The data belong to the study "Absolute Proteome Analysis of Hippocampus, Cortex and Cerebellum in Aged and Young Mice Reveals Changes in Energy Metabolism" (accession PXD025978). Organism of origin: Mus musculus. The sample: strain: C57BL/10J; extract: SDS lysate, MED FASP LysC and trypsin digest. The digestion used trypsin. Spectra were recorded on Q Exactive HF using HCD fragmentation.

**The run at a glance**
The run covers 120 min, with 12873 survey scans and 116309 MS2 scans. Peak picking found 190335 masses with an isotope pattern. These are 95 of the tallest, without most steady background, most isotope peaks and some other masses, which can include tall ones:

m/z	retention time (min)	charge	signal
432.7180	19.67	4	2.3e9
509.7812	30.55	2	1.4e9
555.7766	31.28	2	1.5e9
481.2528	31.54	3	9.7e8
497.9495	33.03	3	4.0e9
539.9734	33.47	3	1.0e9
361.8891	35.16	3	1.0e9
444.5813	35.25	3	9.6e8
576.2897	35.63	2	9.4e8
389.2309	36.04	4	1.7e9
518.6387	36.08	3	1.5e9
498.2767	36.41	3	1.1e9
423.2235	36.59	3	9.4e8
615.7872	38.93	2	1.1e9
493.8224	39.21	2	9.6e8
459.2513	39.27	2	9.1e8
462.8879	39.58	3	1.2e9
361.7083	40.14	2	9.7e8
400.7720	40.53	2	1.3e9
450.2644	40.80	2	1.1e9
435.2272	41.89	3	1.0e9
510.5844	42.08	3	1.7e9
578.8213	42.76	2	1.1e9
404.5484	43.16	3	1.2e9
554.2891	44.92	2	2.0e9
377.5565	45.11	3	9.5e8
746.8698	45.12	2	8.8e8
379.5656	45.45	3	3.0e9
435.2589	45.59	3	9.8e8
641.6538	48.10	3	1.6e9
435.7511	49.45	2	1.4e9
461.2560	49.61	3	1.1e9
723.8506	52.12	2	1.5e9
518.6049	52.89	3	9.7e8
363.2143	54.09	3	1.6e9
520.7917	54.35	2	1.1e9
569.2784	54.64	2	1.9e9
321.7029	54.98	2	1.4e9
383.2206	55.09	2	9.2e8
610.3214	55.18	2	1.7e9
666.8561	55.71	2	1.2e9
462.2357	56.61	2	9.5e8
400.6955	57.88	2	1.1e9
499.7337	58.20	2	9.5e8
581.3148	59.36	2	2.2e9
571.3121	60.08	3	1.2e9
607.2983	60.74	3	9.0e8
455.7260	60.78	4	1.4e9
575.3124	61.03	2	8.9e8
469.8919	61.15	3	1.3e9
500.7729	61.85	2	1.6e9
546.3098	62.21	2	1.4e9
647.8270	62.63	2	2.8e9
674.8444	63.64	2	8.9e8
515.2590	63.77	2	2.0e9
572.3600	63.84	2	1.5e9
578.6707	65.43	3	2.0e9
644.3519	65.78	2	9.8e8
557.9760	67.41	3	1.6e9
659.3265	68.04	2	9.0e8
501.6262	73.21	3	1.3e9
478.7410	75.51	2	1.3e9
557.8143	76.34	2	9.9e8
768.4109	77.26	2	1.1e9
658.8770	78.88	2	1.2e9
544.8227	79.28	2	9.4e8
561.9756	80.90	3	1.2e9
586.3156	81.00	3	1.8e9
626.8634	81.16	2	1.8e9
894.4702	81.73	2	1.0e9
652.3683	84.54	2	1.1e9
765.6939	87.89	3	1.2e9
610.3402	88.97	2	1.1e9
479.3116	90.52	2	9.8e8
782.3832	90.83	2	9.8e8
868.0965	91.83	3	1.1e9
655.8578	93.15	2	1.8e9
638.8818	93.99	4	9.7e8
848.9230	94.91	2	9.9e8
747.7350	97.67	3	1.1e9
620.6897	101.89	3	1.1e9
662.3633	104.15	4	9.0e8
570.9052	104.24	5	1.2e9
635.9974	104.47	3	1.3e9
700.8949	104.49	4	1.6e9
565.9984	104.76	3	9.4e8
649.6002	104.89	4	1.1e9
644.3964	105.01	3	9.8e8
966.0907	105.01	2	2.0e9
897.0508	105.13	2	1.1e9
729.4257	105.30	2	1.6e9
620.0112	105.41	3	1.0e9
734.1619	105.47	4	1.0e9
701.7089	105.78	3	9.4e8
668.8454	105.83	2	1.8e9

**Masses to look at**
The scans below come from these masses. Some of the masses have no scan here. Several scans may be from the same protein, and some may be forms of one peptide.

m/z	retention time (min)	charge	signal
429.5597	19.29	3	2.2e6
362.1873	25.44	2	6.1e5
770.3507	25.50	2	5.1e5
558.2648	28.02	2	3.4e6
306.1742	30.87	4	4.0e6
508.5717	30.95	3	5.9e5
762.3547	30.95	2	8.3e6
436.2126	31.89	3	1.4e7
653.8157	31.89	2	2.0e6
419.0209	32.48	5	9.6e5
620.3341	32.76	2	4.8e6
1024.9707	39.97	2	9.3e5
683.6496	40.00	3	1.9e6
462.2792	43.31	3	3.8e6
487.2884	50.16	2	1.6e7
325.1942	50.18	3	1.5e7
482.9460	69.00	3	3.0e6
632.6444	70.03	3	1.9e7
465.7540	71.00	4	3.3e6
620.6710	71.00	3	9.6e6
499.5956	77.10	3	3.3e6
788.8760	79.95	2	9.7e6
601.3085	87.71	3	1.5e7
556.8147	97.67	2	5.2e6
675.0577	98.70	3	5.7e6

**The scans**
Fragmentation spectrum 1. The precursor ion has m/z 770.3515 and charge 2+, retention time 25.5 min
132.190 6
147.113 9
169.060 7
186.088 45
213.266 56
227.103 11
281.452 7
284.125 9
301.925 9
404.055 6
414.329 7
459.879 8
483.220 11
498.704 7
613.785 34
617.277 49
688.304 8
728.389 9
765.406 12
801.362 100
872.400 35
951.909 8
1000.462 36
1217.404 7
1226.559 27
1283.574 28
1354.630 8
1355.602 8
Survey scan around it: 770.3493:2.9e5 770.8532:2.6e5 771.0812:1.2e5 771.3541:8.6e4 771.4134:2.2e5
Proposed peptide: GQAGPEGAAP[Oxidation]APEEDK
Probability: 85%
Fragment matches: 147.113 = y(1), 617.277 = y(5), 688.304 = y(6), 801.362 = y(7), 872.400 = y(8), 1000.462 = y(10), 1226.559 = y(12), 613.785 = y(12)^2, 1283.574 = y(13), 1354.630 = y(14), 186.088 = b(2), 169.060 = b(2)-17, 227.103 = int(PE), 284.125 = int(GPE)

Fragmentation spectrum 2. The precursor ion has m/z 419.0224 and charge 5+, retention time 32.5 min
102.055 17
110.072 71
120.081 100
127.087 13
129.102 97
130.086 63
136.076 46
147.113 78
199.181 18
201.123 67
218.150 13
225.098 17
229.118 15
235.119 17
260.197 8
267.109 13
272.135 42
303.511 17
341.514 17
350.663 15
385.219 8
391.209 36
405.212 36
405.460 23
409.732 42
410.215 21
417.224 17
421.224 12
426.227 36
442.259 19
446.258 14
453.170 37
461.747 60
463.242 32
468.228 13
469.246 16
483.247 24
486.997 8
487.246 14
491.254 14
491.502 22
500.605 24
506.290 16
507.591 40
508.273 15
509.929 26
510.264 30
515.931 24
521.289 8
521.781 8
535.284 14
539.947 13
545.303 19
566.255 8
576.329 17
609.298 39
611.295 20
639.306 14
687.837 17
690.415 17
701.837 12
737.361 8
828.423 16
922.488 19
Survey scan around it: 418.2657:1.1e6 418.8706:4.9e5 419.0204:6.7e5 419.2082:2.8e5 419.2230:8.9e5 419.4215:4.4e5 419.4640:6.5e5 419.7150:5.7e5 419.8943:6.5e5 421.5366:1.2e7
Proposed peptide: VQRHVSSGAFPPSTNEHLK
Probability: 99%
Fragment matches: 147.113 = y(1), 260.197 = y(2), 828.423 = y(7), 463.242 = y(8)^2, 341.514 = y(9)^3, 426.227 = b(8)^2, 922.488 = b(9), 461.747 = b(9)^2, 535.284 = b(10)^2, 611.295 = b(17)^3, 129.102 = y(1)-18, 130.086 = y(1)-17, 417.224 = b(8)-18^2, 102.055 = immonium E, 110.072 = immonium H, 120.081 = immonium F

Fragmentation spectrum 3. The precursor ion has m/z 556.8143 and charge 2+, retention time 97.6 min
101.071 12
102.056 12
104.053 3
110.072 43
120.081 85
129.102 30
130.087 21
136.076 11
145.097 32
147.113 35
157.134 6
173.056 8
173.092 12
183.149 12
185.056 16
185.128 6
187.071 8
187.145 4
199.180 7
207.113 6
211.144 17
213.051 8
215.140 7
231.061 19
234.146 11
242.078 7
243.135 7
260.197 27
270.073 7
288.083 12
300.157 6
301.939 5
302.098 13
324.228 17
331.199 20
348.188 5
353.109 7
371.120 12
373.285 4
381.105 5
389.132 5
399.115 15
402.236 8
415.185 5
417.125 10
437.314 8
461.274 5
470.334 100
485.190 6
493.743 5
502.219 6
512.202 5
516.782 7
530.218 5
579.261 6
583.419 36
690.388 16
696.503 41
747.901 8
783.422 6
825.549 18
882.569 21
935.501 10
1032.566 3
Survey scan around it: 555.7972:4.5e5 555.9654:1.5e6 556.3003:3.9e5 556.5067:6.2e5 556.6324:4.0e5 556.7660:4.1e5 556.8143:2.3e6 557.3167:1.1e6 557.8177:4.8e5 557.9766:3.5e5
Proposed peptide: DN[Deamidated]GELLPILK
Probability: 98%
Fragment matches: 147.113 = y(1), 260.197 = y(2), 373.285 = y(3), 470.334 = y(4), 583.419 = y(5), 696.503 = y(6), 825.549 = y(7), 882.569 = y(8), 231.061 = b(2), 288.083 = b(3), 417.125 = b(4), 530.218 = b(5), 129.102 = y(1)-18, 130.087 = y(1)-17, 213.051 = b(2)-18, 270.073 = b(3)-18, 399.115 = b(4)-18, 512.202 = b(5)-18, 389.132 = a(4), 502.219 = a(5), 173.056 = int(N[Deamidated]G), 183.149 = int(LP-28), 187.071 = int(GE), 211.144 = int(LP), 215.140 = int(EL-28), 243.135 = int(EL), 300.157 = int(GEL), 302.098 = int(N[Deamidated]GE), 324.228 = int(LLP), 415.185 = int(N[Deamidated]GEL), 437.314 = int(LLPI), 102.056 = immonium E

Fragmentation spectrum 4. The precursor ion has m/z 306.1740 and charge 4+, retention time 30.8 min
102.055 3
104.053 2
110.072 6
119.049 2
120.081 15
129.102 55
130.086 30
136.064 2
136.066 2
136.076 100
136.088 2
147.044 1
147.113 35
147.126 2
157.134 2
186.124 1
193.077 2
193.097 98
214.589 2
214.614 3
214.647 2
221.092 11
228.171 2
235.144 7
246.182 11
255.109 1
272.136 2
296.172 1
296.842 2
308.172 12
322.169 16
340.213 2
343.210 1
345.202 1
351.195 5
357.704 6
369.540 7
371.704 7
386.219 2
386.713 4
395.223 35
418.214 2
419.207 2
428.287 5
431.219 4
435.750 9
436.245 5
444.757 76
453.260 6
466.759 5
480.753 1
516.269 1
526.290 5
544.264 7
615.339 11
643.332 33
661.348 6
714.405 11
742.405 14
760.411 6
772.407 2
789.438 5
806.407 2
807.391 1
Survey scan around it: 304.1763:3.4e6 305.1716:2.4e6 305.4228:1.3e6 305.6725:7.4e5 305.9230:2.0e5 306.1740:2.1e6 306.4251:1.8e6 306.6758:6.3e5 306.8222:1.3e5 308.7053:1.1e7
Proposed peptide: LGYVSRYHVK
Probability: 98%
Fragment matches: 147.113 = y(1), 246.182 = y(2), 789.438 = y(6), 395.223 = y(6)^2, 444.757 = y(7)^2, 296.842 = y(7)^3, 526.290 = y(8)^2, 351.195 = y(8)^3, 129.102 = y(1)-18, 130.086 = y(1)-17, 228.171 = y(2)-18, 772.407 = y(6)-17, 386.219 = y(6)-18^2, 386.713 = y(6)-17^2, 435.750 = y(7)-18^2, 436.245 = y(7)-17^2, 193.097 = int(GY-28), 221.092 = int(GY), 343.210 = int(VSR), 544.264 = int(SRYH), 110.072 = immonium H, 136.076 = immonium Y

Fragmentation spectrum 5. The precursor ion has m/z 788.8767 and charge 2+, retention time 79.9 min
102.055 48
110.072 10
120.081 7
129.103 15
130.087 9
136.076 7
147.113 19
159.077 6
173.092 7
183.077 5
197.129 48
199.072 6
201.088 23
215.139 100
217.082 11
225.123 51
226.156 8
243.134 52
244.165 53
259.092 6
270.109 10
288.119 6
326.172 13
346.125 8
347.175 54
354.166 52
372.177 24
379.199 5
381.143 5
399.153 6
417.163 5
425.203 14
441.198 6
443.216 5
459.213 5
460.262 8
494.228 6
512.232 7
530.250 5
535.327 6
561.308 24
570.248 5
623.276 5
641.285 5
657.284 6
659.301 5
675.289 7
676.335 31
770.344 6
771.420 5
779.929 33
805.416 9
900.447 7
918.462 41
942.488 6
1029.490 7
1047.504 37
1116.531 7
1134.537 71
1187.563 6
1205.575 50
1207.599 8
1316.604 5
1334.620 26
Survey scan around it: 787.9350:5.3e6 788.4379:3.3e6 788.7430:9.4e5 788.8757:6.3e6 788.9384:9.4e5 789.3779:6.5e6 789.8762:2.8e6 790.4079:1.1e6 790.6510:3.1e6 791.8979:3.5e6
Proposed peptide: ELEASEELDTICPK
Probability: 99%
Fragment matches: 147.113 = y(1), 244.165 = y(2), 347.175 = y(3), 460.262 = y(4), 561.308 = y(5), 676.335 = y(6), 918.462 = y(8), 1047.504 = y(9), 1134.537 = y(10), 1205.575 = y(11), 1334.620 = y(12), 243.134 = b(2), 372.177 = b(3), 443.216 = b(4), 530.250 = b(5), 129.103 = y(1)-18, 130.087 = y(1)-17, 226.156 = y(2)-18, 900.447 = y(8)-18, 1029.490 = y(9)-18, 1116.531 = y(10)-18, 1187.563 = y(11)-18, 1316.604 = y(12)-18, 225.123 = b(2)-18, 354.166 = b(3)-18, 425.203 = b(4)-18, 512.232 = b(5)-18, 641.285 = b(6)-18, 102.055 = a(1), 215.139 = a(2), 159.077 = int(AS), 173.092 = int(EA-28), 183.077 = int(EA-18), 199.072 = int(SE-18), 201.088 = int(EA), 217.082 = int(SE), 259.092 = int(EE), 270.109 = int(EAS-18), 288.119 = int(EAS), 346.125 = int(SEE), 417.163 = int(EASE), 459.213 = int(SEEL)

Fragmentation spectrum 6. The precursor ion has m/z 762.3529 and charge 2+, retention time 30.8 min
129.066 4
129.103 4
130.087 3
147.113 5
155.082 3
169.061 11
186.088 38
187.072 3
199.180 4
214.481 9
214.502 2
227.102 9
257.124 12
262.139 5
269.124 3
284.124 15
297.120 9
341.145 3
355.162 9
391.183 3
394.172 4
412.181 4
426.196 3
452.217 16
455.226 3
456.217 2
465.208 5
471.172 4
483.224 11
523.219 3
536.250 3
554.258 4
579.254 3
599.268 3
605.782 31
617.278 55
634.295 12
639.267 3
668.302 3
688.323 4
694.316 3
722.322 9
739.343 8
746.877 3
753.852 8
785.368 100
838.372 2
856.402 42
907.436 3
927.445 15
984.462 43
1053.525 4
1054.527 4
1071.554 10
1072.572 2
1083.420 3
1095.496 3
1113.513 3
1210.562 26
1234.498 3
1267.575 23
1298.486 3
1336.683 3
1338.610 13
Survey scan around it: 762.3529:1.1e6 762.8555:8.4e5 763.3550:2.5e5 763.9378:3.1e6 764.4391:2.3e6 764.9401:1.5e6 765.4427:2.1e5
Compared with scan 1, this peptide measures about 16.00 Da lighter. The peaks in common include that scan's b(2), y(1) and y(5). Moved by the same mass, divided by the ion's charge: scan 1's y(7) to 785.368, y(8) to 856.402, y(10) to 984.462, y(12) to 1210.562, y(12)^2 to 605.782.
Proposed peptide: GQAGPEGAAPAPEEDK
Probability: 99%
Fragment matches: 147.113 = y(1), 262.139 = y(2), 391.183 = y(3), 617.278 = y(5), 688.323 = y(6), 785.368 = y(7), 856.402 = y(8), 927.445 = y(9), 984.462 = y(10), 1113.513 = y(11), 1210.562 = y(12), 605.782 = y(12)^2, 1267.575 = y(13), 634.295 = y(13)^2, 1338.610 = y(14), 186.088 = b(2), 257.124 = b(3), 668.302 = b(8), 739.343 = b(9), 907.436 = b(11), 129.103 = y(1)-18, 130.087 = y(1)-17, 599.268 = y(5)-18, 455.226 = y(9)-18^2, 1095.496 = y(11)-18, 169.061 = b(2)-17, 297.120 = b(4)-17, 394.172 = b(5)-17, 523.219 = b(6)-17, 579.254 = b(7)-18, 722.322 = b(9)-17, 753.852 = precursor-17^2, 129.066 = int(AG), 155.082 = int(GP), 187.072 = int(EG), 227.102 = int(PE), 284.124 = int(GPE), 341.145 = int(GPEG), 355.162 = int(AGPE), 426.196 = int(PEGAA), 471.172 = int(PEED), 639.267 = int(PAPEED)

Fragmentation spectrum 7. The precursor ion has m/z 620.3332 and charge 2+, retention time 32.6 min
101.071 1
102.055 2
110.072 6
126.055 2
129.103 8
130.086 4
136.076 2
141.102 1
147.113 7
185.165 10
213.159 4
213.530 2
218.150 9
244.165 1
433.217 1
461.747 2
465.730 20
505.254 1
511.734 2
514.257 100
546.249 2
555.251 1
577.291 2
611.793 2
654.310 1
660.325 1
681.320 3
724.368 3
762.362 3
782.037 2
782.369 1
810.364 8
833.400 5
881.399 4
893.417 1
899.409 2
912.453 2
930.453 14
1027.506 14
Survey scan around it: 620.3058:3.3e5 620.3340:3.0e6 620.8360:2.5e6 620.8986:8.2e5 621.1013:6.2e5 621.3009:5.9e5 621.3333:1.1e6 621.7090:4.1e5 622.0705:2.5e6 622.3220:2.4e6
Proposed peptide: VIPPAGQTEEAK
Probability: 99%
Fragment matches: 147.113 = y(1), 218.150 = y(2), 762.362 = y(7), 833.400 = y(8), 930.453 = y(9), 465.730 = y(9)^2, 1027.506 = y(10), 514.257 = y(10)^2, 213.159 = b(2), 129.103 = y(1)-18, 130.086 = y(1)-17, 505.254 = y(10)-18^2, 185.165 = a(2), 101.071 = immonium Q, 102.055 = immonium E

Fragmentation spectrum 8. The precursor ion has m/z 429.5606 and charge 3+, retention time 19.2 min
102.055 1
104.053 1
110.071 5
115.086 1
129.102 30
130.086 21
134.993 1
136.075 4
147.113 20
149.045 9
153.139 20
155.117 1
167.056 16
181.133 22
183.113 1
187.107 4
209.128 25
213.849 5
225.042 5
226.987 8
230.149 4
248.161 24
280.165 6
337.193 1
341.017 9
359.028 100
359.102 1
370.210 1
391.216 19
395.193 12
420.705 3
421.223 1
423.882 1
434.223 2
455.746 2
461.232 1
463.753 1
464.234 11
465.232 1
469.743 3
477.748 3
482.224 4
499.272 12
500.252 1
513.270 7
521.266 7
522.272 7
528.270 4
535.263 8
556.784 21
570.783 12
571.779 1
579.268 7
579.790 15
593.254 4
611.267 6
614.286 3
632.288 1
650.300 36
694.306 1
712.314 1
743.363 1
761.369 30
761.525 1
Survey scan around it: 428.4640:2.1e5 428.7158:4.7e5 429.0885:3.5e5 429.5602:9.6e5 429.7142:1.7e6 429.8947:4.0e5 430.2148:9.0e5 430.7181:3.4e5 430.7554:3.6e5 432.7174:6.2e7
Proposed peptide: DVRENPRAMAK
Probability: 85%
Fragment matches: 147.113 = y(1), 337.193 = y(6)^2, 391.216 = y(10)^3, 500.252 = b(4), 614.286 = b(5), 434.223 = b(7)^2, 469.743 = b(8)^2, 535.263 = b(9)^2, 570.783 = b(10)^2, 129.102 = y(1)-18, 130.086 = y(1)-17, 528.270 = y(9)-17^2, 694.306 = b(6)-17, 461.232 = b(8)-17^2, 187.107 = a(2), 423.882 = precursor-17^3, 102.055 = immonium E, 104.053 = immonium M

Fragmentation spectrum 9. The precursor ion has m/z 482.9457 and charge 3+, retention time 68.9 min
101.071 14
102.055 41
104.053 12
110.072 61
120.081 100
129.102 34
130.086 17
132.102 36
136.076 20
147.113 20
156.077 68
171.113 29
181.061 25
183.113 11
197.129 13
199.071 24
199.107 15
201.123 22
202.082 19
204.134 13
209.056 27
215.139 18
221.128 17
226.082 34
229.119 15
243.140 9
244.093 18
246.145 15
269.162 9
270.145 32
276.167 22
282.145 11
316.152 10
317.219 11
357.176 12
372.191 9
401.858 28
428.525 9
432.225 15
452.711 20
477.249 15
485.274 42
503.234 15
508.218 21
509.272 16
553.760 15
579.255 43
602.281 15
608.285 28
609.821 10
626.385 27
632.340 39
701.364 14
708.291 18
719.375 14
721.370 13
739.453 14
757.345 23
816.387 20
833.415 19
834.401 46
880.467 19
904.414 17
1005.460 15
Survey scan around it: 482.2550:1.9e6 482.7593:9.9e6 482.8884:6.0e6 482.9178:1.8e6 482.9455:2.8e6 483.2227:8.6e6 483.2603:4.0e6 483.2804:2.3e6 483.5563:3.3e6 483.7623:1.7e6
Proposed peptide: ATLRYFQHLLGK
Probability: 90%
Fragment matches: 147.113 = y(1), 204.134 = y(2), 317.219 = y(3), 880.467 = b(7), 509.272 = b(8)^2, 129.102 = y(1)-18, 130.086 = y(1)-17, 432.225 = b(7)-17^2, 101.071 = immonium Q, 110.072 = immonium H, 120.081 = immonium F, 136.076 = immonium Y
Further peaks fit a co-eluting peptide: KNELFSNL [z=2] - 132.102 = y(1), 246.145 = y(2), 372.191 = b(3), 485.274 = b(4), 632.340 = b(5), 719.375 = b(6), 833.415 = b(7)

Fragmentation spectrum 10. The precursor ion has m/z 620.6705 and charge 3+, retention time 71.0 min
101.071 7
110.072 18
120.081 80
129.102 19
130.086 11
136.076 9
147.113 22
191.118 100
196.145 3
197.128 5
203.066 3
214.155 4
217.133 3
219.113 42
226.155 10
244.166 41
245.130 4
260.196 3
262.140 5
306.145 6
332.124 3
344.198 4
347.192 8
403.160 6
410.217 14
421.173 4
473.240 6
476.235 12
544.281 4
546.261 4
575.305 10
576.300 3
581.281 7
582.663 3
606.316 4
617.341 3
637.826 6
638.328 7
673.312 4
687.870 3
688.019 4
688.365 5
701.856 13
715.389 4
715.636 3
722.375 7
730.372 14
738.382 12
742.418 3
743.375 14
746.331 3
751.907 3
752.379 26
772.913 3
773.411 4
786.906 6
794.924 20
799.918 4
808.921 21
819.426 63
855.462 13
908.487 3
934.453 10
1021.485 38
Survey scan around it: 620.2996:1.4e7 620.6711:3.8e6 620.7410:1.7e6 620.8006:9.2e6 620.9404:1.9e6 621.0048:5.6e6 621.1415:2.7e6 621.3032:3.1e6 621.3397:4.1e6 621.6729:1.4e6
Proposed peptide: DRRNMVQFNLQTLPK
Probability: 99%
Fragment matches: 147.113 = y(1), 244.166 = y(2), 581.281 = b(9)^2, 637.826 = b(10)^2, 701.856 = b(11)^2, 752.379 = b(12)^2, 808.921 = b(13)^2, 129.102 = y(1)-18, 130.086 = y(1)-17, 226.155 = y(2)-18, 743.375 = b(12)-18^2, 799.918 = b(13)-18^2, 101.071 = immonium Q, 120.081 = immonium F, 638.328 = b(10)^2 M+1
Further peaks fit a co-eluting peptide: AFSDPFVEAEK [z=2] - 219.113 = b(2), 306.145 = b(3), 347.192 = y(3), 421.173 = b(4), 476.235 = y(4), 575.305 = y(5), 722.375 = y(6), 819.426 = y(7), 934.453 = y(8), 1021.485 = y(9)

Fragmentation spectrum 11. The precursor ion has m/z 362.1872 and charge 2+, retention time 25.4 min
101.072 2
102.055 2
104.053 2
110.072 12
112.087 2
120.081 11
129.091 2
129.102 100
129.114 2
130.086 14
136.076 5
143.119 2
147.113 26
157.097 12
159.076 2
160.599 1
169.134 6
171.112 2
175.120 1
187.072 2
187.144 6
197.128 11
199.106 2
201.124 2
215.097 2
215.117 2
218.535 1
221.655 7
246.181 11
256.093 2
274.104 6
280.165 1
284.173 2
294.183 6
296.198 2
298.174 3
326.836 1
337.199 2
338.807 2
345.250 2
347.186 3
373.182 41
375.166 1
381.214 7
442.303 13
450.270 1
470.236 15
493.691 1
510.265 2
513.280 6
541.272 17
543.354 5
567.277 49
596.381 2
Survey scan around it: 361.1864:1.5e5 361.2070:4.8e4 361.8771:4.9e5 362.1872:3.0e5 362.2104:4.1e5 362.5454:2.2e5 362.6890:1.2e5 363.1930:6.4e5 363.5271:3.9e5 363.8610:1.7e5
Proposed peptide: GVGESFK
Probability: 80%
Fragment matches: 147.113 = y(1), 294.183 = y(2), 381.214 = y(3), 510.265 = y(4), 567.277 = y(5), 157.097 = b(2), 130.086 = y(1)-17, 129.102 = a(2), 159.076 = int(GE-28), 187.072 = int(GE), 256.093 = int(GES-18), 274.104 = int(GES), 102.055 = immonium E, 120.081 = immonium F

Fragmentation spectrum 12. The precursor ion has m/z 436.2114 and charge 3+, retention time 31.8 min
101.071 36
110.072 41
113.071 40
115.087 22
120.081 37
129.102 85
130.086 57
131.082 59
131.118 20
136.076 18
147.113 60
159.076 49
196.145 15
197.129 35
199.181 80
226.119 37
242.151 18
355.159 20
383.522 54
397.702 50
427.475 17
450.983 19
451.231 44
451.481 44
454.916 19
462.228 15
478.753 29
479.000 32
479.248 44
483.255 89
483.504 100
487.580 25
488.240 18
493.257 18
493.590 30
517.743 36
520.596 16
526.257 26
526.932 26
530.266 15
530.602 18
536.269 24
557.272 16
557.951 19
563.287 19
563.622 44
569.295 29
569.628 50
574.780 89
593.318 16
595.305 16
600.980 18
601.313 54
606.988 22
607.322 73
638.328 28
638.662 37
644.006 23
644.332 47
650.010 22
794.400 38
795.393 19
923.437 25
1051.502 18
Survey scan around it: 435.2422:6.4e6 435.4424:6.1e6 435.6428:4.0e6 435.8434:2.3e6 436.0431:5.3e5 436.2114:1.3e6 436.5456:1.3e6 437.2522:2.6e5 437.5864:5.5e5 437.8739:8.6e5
Proposed peptide: GTPQEPRCGFSK
Probability: 90%
Fragment matches: 147.113 = y(1), 794.400 = y(7), 397.702 = y(7)^2, 923.437 = y(8), 462.228 = y(8)^2, 1051.502 = y(9), 526.257 = y(9)^2, 574.780 = y(10)^2, 383.522 = y(10)^3, 159.076 = b(2), 129.102 = y(1)-18, 130.086 = y(1)-17, 517.743 = y(9)-17^2, 131.082 = a(2), 355.159 = int(PQE), 101.071 = immonium Q, 120.081 = immonium F

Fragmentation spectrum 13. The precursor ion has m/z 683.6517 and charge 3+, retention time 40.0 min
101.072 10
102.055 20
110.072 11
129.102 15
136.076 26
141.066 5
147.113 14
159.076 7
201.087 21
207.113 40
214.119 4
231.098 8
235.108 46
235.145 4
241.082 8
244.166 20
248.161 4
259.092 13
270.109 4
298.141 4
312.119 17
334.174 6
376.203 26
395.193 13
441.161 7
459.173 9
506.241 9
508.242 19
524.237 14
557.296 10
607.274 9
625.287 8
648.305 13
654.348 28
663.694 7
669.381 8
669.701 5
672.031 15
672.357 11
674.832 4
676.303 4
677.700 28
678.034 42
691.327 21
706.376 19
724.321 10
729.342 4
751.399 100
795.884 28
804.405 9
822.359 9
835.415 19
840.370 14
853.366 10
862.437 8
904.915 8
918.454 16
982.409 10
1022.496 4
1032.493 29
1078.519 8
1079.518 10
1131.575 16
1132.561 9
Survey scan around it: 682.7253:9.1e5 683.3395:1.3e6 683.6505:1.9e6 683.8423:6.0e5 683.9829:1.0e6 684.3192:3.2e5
Proposed peptide: EEAEPPAEETSQPPPSEPK
Probability: 99%
Fragment matches: 147.113 = y(1), 244.166 = y(2), 557.296 = y(5), 654.348 = y(6), 751.399 = y(7), 376.203 = y(7)^2, 795.884 = y(15)^2, 259.092 = b(2), 459.173 = b(4), 724.321 = b(7), 853.366 = b(8), 982.409 = b(9), 129.102 = y(1)-18, 862.437 = y(8)-17, 241.082 = b(2)-18, 312.119 = b(3)-18, 441.161 = b(4)-18, 102.055 = a(1), 231.098 = a(2), 298.141 = int(AEP), 395.193 = int(AEPP), 508.242 = int(PPPSE), 524.237 = int(PPAEE), 625.287 = int(PPAEET), 101.072 = immonium Q

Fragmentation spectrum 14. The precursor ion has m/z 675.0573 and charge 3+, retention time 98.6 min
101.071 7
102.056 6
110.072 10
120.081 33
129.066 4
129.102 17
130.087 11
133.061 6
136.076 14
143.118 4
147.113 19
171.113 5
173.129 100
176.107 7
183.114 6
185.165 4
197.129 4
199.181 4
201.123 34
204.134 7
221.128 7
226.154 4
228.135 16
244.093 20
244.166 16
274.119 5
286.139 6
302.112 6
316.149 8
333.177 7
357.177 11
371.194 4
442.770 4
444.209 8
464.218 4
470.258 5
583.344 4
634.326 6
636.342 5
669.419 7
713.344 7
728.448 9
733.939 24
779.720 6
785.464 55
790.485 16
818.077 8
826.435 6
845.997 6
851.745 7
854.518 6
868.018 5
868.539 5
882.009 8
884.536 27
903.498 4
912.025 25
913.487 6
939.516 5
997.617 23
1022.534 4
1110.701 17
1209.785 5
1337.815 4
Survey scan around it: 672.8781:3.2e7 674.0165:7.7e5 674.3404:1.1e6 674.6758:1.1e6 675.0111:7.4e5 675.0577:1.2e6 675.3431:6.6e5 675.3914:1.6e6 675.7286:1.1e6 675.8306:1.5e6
Proposed peptide: SLDQIEQVILVGGATRVPK
Probability: 99%
Fragment matches: 147.113 = y(1), 244.166 = y(2), 728.448 = y(7), 785.464 = y(8), 884.536 = y(9), 442.770 = y(9)^2, 997.617 = y(10), 1110.701 = y(11), 1337.815 = y(13), 669.419 = y(13)^2, 733.939 = y(14)^2, 790.485 = y(15)^2, 854.518 = y(16)^2, 912.025 = y(17)^2, 201.123 = b(2), 316.149 = b(3), 444.209 = b(4), 129.102 = y(1)-18, 130.087 = y(1)-17, 226.154 = y(2)-18, 845.997 = y(16)-17^2, 183.114 = b(2)-18, 173.129 = a(2), 129.066 = int(GA), 197.129 = int(VP), 228.135 = int(QV), 244.093 = int(DQ), 357.177 = int(LDQ), 371.194 = int(QIE), 470.258 = int(LDQI), 101.071 = immonium Q, 102.056 = immonium E

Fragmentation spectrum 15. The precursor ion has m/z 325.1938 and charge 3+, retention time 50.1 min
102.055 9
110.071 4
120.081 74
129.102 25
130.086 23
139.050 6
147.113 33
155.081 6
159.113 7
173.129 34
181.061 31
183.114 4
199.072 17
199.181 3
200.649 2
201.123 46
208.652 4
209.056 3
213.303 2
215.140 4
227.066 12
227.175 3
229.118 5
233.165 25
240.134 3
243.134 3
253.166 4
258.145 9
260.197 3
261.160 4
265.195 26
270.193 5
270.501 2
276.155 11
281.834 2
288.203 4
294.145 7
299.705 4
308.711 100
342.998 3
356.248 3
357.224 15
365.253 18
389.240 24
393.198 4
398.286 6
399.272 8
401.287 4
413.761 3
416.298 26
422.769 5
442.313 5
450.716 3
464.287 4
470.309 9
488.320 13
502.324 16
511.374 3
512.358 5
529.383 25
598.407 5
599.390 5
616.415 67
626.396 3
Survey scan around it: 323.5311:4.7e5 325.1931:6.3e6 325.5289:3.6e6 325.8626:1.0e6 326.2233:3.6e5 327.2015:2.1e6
Proposed peptide: EDLSLRLK
Probability: 99%
Fragment matches: 147.113 = y(1), 260.197 = y(2), 416.298 = y(3), 208.652 = y(3)^2, 529.383 = y(4), 265.195 = y(4)^2, 616.415 = y(5), 308.711 = y(5)^2, 365.253 = y(6)^2, 422.769 = y(7)^2, 129.102 = y(1)-18, 130.086 = y(1)-17, 398.286 = y(3)-18, 399.272 = y(3)-17, 511.374 = y(4)-18, 512.358 = y(4)-17, 598.407 = y(5)-18, 599.390 = y(5)-17, 299.705 = y(5)-18^2, 356.248 = y(6)-18^2, 413.761 = y(7)-18^2, 227.066 = b(2)-18, 102.055 = a(1), 173.129 = int(LS-28), 183.114 = int(LS-18), 201.123 = int(LS), 229.118 = int(DL), 270.193 = int(LR), 357.224 = int(SLR), 470.309 = int(LSLR)

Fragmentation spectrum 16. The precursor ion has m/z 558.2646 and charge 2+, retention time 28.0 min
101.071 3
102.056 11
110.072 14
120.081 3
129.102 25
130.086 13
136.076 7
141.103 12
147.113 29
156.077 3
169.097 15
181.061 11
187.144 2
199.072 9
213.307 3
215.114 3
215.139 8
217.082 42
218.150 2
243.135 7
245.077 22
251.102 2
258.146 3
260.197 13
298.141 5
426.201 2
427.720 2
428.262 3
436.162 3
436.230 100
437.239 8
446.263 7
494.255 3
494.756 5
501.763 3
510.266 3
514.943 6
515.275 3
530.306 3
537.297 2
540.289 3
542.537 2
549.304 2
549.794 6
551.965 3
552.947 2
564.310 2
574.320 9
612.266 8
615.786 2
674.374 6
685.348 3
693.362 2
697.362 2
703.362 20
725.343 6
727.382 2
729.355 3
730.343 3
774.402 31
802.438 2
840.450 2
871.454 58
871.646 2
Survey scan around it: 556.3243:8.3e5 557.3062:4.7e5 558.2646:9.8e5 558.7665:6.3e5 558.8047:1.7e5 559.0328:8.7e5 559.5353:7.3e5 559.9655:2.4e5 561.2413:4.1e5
Proposed peptide: DEPAEQGELK
Probability: 99%
Fragment matches: 147.113 = y(1), 260.197 = y(2), 446.263 = y(4), 574.320 = y(5), 703.362 = y(6), 774.402 = y(7), 871.454 = y(8), 436.230 = y(8)^2, 245.077 = b(2), 129.102 = y(1)-18, 130.086 = y(1)-17, 685.348 = y(6)-18, 427.720 = y(8)-17^2, 217.082 = a(2), 141.103 = int(PA-28), 169.097 = int(PA), 215.139 = int(EL-28), 243.135 = int(EL), 298.141 = int(EPA), 426.201 = int(PAEQ), 612.266 = int(PAEQGE), 101.071 = immonium Q, 102.056 = immonium E

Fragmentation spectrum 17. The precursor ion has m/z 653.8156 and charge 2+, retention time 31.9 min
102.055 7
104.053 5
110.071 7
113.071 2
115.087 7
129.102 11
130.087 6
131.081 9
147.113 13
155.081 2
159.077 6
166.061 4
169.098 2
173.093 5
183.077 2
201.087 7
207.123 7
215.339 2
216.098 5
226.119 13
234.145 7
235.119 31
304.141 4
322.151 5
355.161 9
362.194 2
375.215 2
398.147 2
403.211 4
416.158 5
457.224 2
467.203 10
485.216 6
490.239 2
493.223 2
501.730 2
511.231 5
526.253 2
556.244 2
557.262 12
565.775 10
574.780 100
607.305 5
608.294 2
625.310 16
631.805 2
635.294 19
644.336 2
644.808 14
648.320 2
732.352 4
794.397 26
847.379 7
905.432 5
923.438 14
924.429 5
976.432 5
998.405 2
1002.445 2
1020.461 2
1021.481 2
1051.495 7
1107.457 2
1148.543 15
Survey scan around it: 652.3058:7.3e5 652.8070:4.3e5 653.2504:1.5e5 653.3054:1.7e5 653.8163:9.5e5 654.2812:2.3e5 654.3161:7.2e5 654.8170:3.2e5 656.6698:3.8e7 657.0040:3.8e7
Same neutral mass as scan 12, at another charge and at about the same time. The peaks in common include scan 12's b(2), y(1), y(7), y(8), y(9), y(9)^2 and y(10)^2.
Proposed peptide: GTPQEPRCGFSK
Probability: 99%
Fragment matches: 147.113 = y(1), 234.145 = y(2), 794.397 = y(7), 923.438 = y(8), 1051.495 = y(9), 526.253 = y(9)^2, 1148.543 = y(10), 574.780 = y(10)^2, 625.310 = y(11)^2, 159.077 = b(2), 129.102 = y(1)-18, 130.087 = y(1)-17, 905.432 = y(8)-18, 565.775 = y(10)-18^2, 131.081 = a(2), 644.808 = precursor-18^2, 226.119 = int(PQ), 355.161 = int(PQE), 102.055 = immonium E

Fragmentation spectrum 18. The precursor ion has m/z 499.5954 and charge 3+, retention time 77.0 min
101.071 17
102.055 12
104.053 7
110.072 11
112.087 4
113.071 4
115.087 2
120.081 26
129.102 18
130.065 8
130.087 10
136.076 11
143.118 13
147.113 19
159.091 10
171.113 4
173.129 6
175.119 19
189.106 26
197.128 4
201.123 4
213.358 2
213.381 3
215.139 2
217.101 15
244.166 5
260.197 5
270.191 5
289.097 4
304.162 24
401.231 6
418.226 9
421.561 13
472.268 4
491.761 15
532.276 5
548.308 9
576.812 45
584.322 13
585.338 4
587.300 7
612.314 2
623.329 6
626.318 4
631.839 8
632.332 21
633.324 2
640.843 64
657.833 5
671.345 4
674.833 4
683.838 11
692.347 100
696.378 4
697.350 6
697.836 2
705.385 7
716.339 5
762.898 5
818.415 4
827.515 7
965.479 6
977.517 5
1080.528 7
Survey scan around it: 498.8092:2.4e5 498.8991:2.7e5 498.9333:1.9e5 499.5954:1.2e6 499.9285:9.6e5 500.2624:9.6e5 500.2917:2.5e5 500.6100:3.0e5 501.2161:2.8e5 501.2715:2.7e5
Proposed peptide: LCQGLFFRVEER
Probability: 99%
Fragment matches: 175.119 = y(1), 304.162 = y(2), 532.276 = y(4), 418.226 = y(6)^2, 491.761 = y(7)^2, 548.308 = y(8)^2, 576.812 = y(9)^2, 640.843 = y(10)^2, 692.347 = y(11)^2, 217.101 = b(2), 671.345 = y(5)-17, 818.415 = y(6)-17, 965.479 = y(7)-17, 631.839 = y(10)-18^2, 632.332 = y(10)-17^2, 683.838 = y(11)-17^2, 189.106 = a(2), 143.118 = int(GL-28), 171.113 = int(GL), 289.097 = int(CQG), 101.071 = immonium Q, 102.055 = immonium E, 112.087 = immonium R-17, 120.081 = immonium F

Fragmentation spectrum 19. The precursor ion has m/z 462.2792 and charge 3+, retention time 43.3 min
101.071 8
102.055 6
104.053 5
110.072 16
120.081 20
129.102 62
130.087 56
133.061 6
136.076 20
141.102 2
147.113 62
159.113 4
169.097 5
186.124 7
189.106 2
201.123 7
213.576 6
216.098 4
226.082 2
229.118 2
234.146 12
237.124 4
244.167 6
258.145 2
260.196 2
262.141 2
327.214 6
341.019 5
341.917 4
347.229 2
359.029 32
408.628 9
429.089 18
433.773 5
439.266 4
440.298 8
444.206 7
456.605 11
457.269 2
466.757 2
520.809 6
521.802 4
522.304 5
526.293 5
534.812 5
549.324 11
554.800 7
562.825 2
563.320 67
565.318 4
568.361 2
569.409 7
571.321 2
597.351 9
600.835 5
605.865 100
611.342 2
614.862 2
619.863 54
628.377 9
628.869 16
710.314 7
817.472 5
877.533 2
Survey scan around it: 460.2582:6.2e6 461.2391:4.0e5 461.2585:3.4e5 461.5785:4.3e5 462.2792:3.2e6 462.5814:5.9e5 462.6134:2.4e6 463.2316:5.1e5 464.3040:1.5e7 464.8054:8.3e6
Proposed peptide: RAVLQAARMAGLK
Probability: 99%
Fragment matches: 147.113 = y(1), 260.196 = y(2), 159.113 = y(3)^2, 817.472 = y(8), 614.862 = y(12)^2, 327.214 = b(3), 440.298 = b(4), 568.361 = b(5), 433.773 = b(8)^2, 534.812 = b(10)^2, 563.320 = b(11)^2, 619.863 = b(12)^2, 129.102 = y(1)-18, 130.087 = y(1)-17, 526.293 = b(10)-17^2, 554.800 = b(11)-17^2, 611.342 = b(12)-17^2, 456.605 = precursor-17^3, 101.071 = immonium Q, 104.053 = immonium M

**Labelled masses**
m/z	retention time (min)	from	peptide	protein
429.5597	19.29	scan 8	DVRENPRAMAK	Hyou1
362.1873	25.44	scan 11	GVGESFK (uncertain)	Hyou1, if the peptide is right
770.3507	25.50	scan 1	GQAGPEGAAP[Oxidation]APEEDK	Hyou1
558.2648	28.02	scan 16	DEPAEQGELK	Hyou1
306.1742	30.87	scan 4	LGYVSRYHVK	Eif3d
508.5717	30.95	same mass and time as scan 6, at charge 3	GQAGPEGAAPAPEEDK	Hyou1
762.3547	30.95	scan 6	GQAGPEGAAPAPEEDK	Hyou1
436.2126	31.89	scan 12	GTPQEPRCGFSK	Glrx3
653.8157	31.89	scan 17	GTPQEPRCGFSK	Glrx3
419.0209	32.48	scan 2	VQRHVSSGAFPPSTNEHLK	Glrx3
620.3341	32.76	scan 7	VIPPAGQTEEAK	Hyou1
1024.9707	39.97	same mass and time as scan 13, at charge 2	EEAEPPAEETSQPPPSEPK	Hyou1
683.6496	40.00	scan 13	EEAEPPAEETSQPPPSEPK	Hyou1
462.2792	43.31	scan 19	RAVLQAARMAGLK	Hyou1
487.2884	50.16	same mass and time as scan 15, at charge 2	EDLSLRLK	Glrx3
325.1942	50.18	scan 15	EDLSLRLK	Glrx3
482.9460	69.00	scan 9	ATLRYFQHLLGK	Hyou1
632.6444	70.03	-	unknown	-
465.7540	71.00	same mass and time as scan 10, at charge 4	DRRNMVQFNLQTLPK	Eif3d
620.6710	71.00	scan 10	DRRNMVQFNLQTLPK	Eif3d
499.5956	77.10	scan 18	LCQGLFFRVEER	Hyou1
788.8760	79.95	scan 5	ELEASEELDTICPK	Glrx3
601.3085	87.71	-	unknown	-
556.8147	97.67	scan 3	DN[Deamidated]GELLPILK	Glrx3
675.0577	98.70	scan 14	SLDQIEQVILVGGATRVPK	Hyou1

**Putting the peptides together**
- Scans 1, 6, 7, 8, 9, 13, 14, 16, 18 and 19: 9 peptides of Hypoxia up-regulated protein 1 (Hyou1, Q9JKR6). These scans cover residues 95-106, 186-198, 298-308, 373-391, 614-642, 670-685, 804-815 and 941-952 of its 999 residues. Scan 11 may belong here too.
- Scans 2, 3, 5, 12, 15 and 17: 5 peptides of Glutaredoxin-3 (Glrx3, Q9CQM9). These scans cover residues 114-140, 154-165, 220-233 and 325-334 of its 337 residues.
- Scans 4 and 10: 2 peptides of Eukaryotic translation initiation factor 3 subunit D (Eif3d, O70194). These scans cover residues 110-124 and 449-458 of its 548 residues.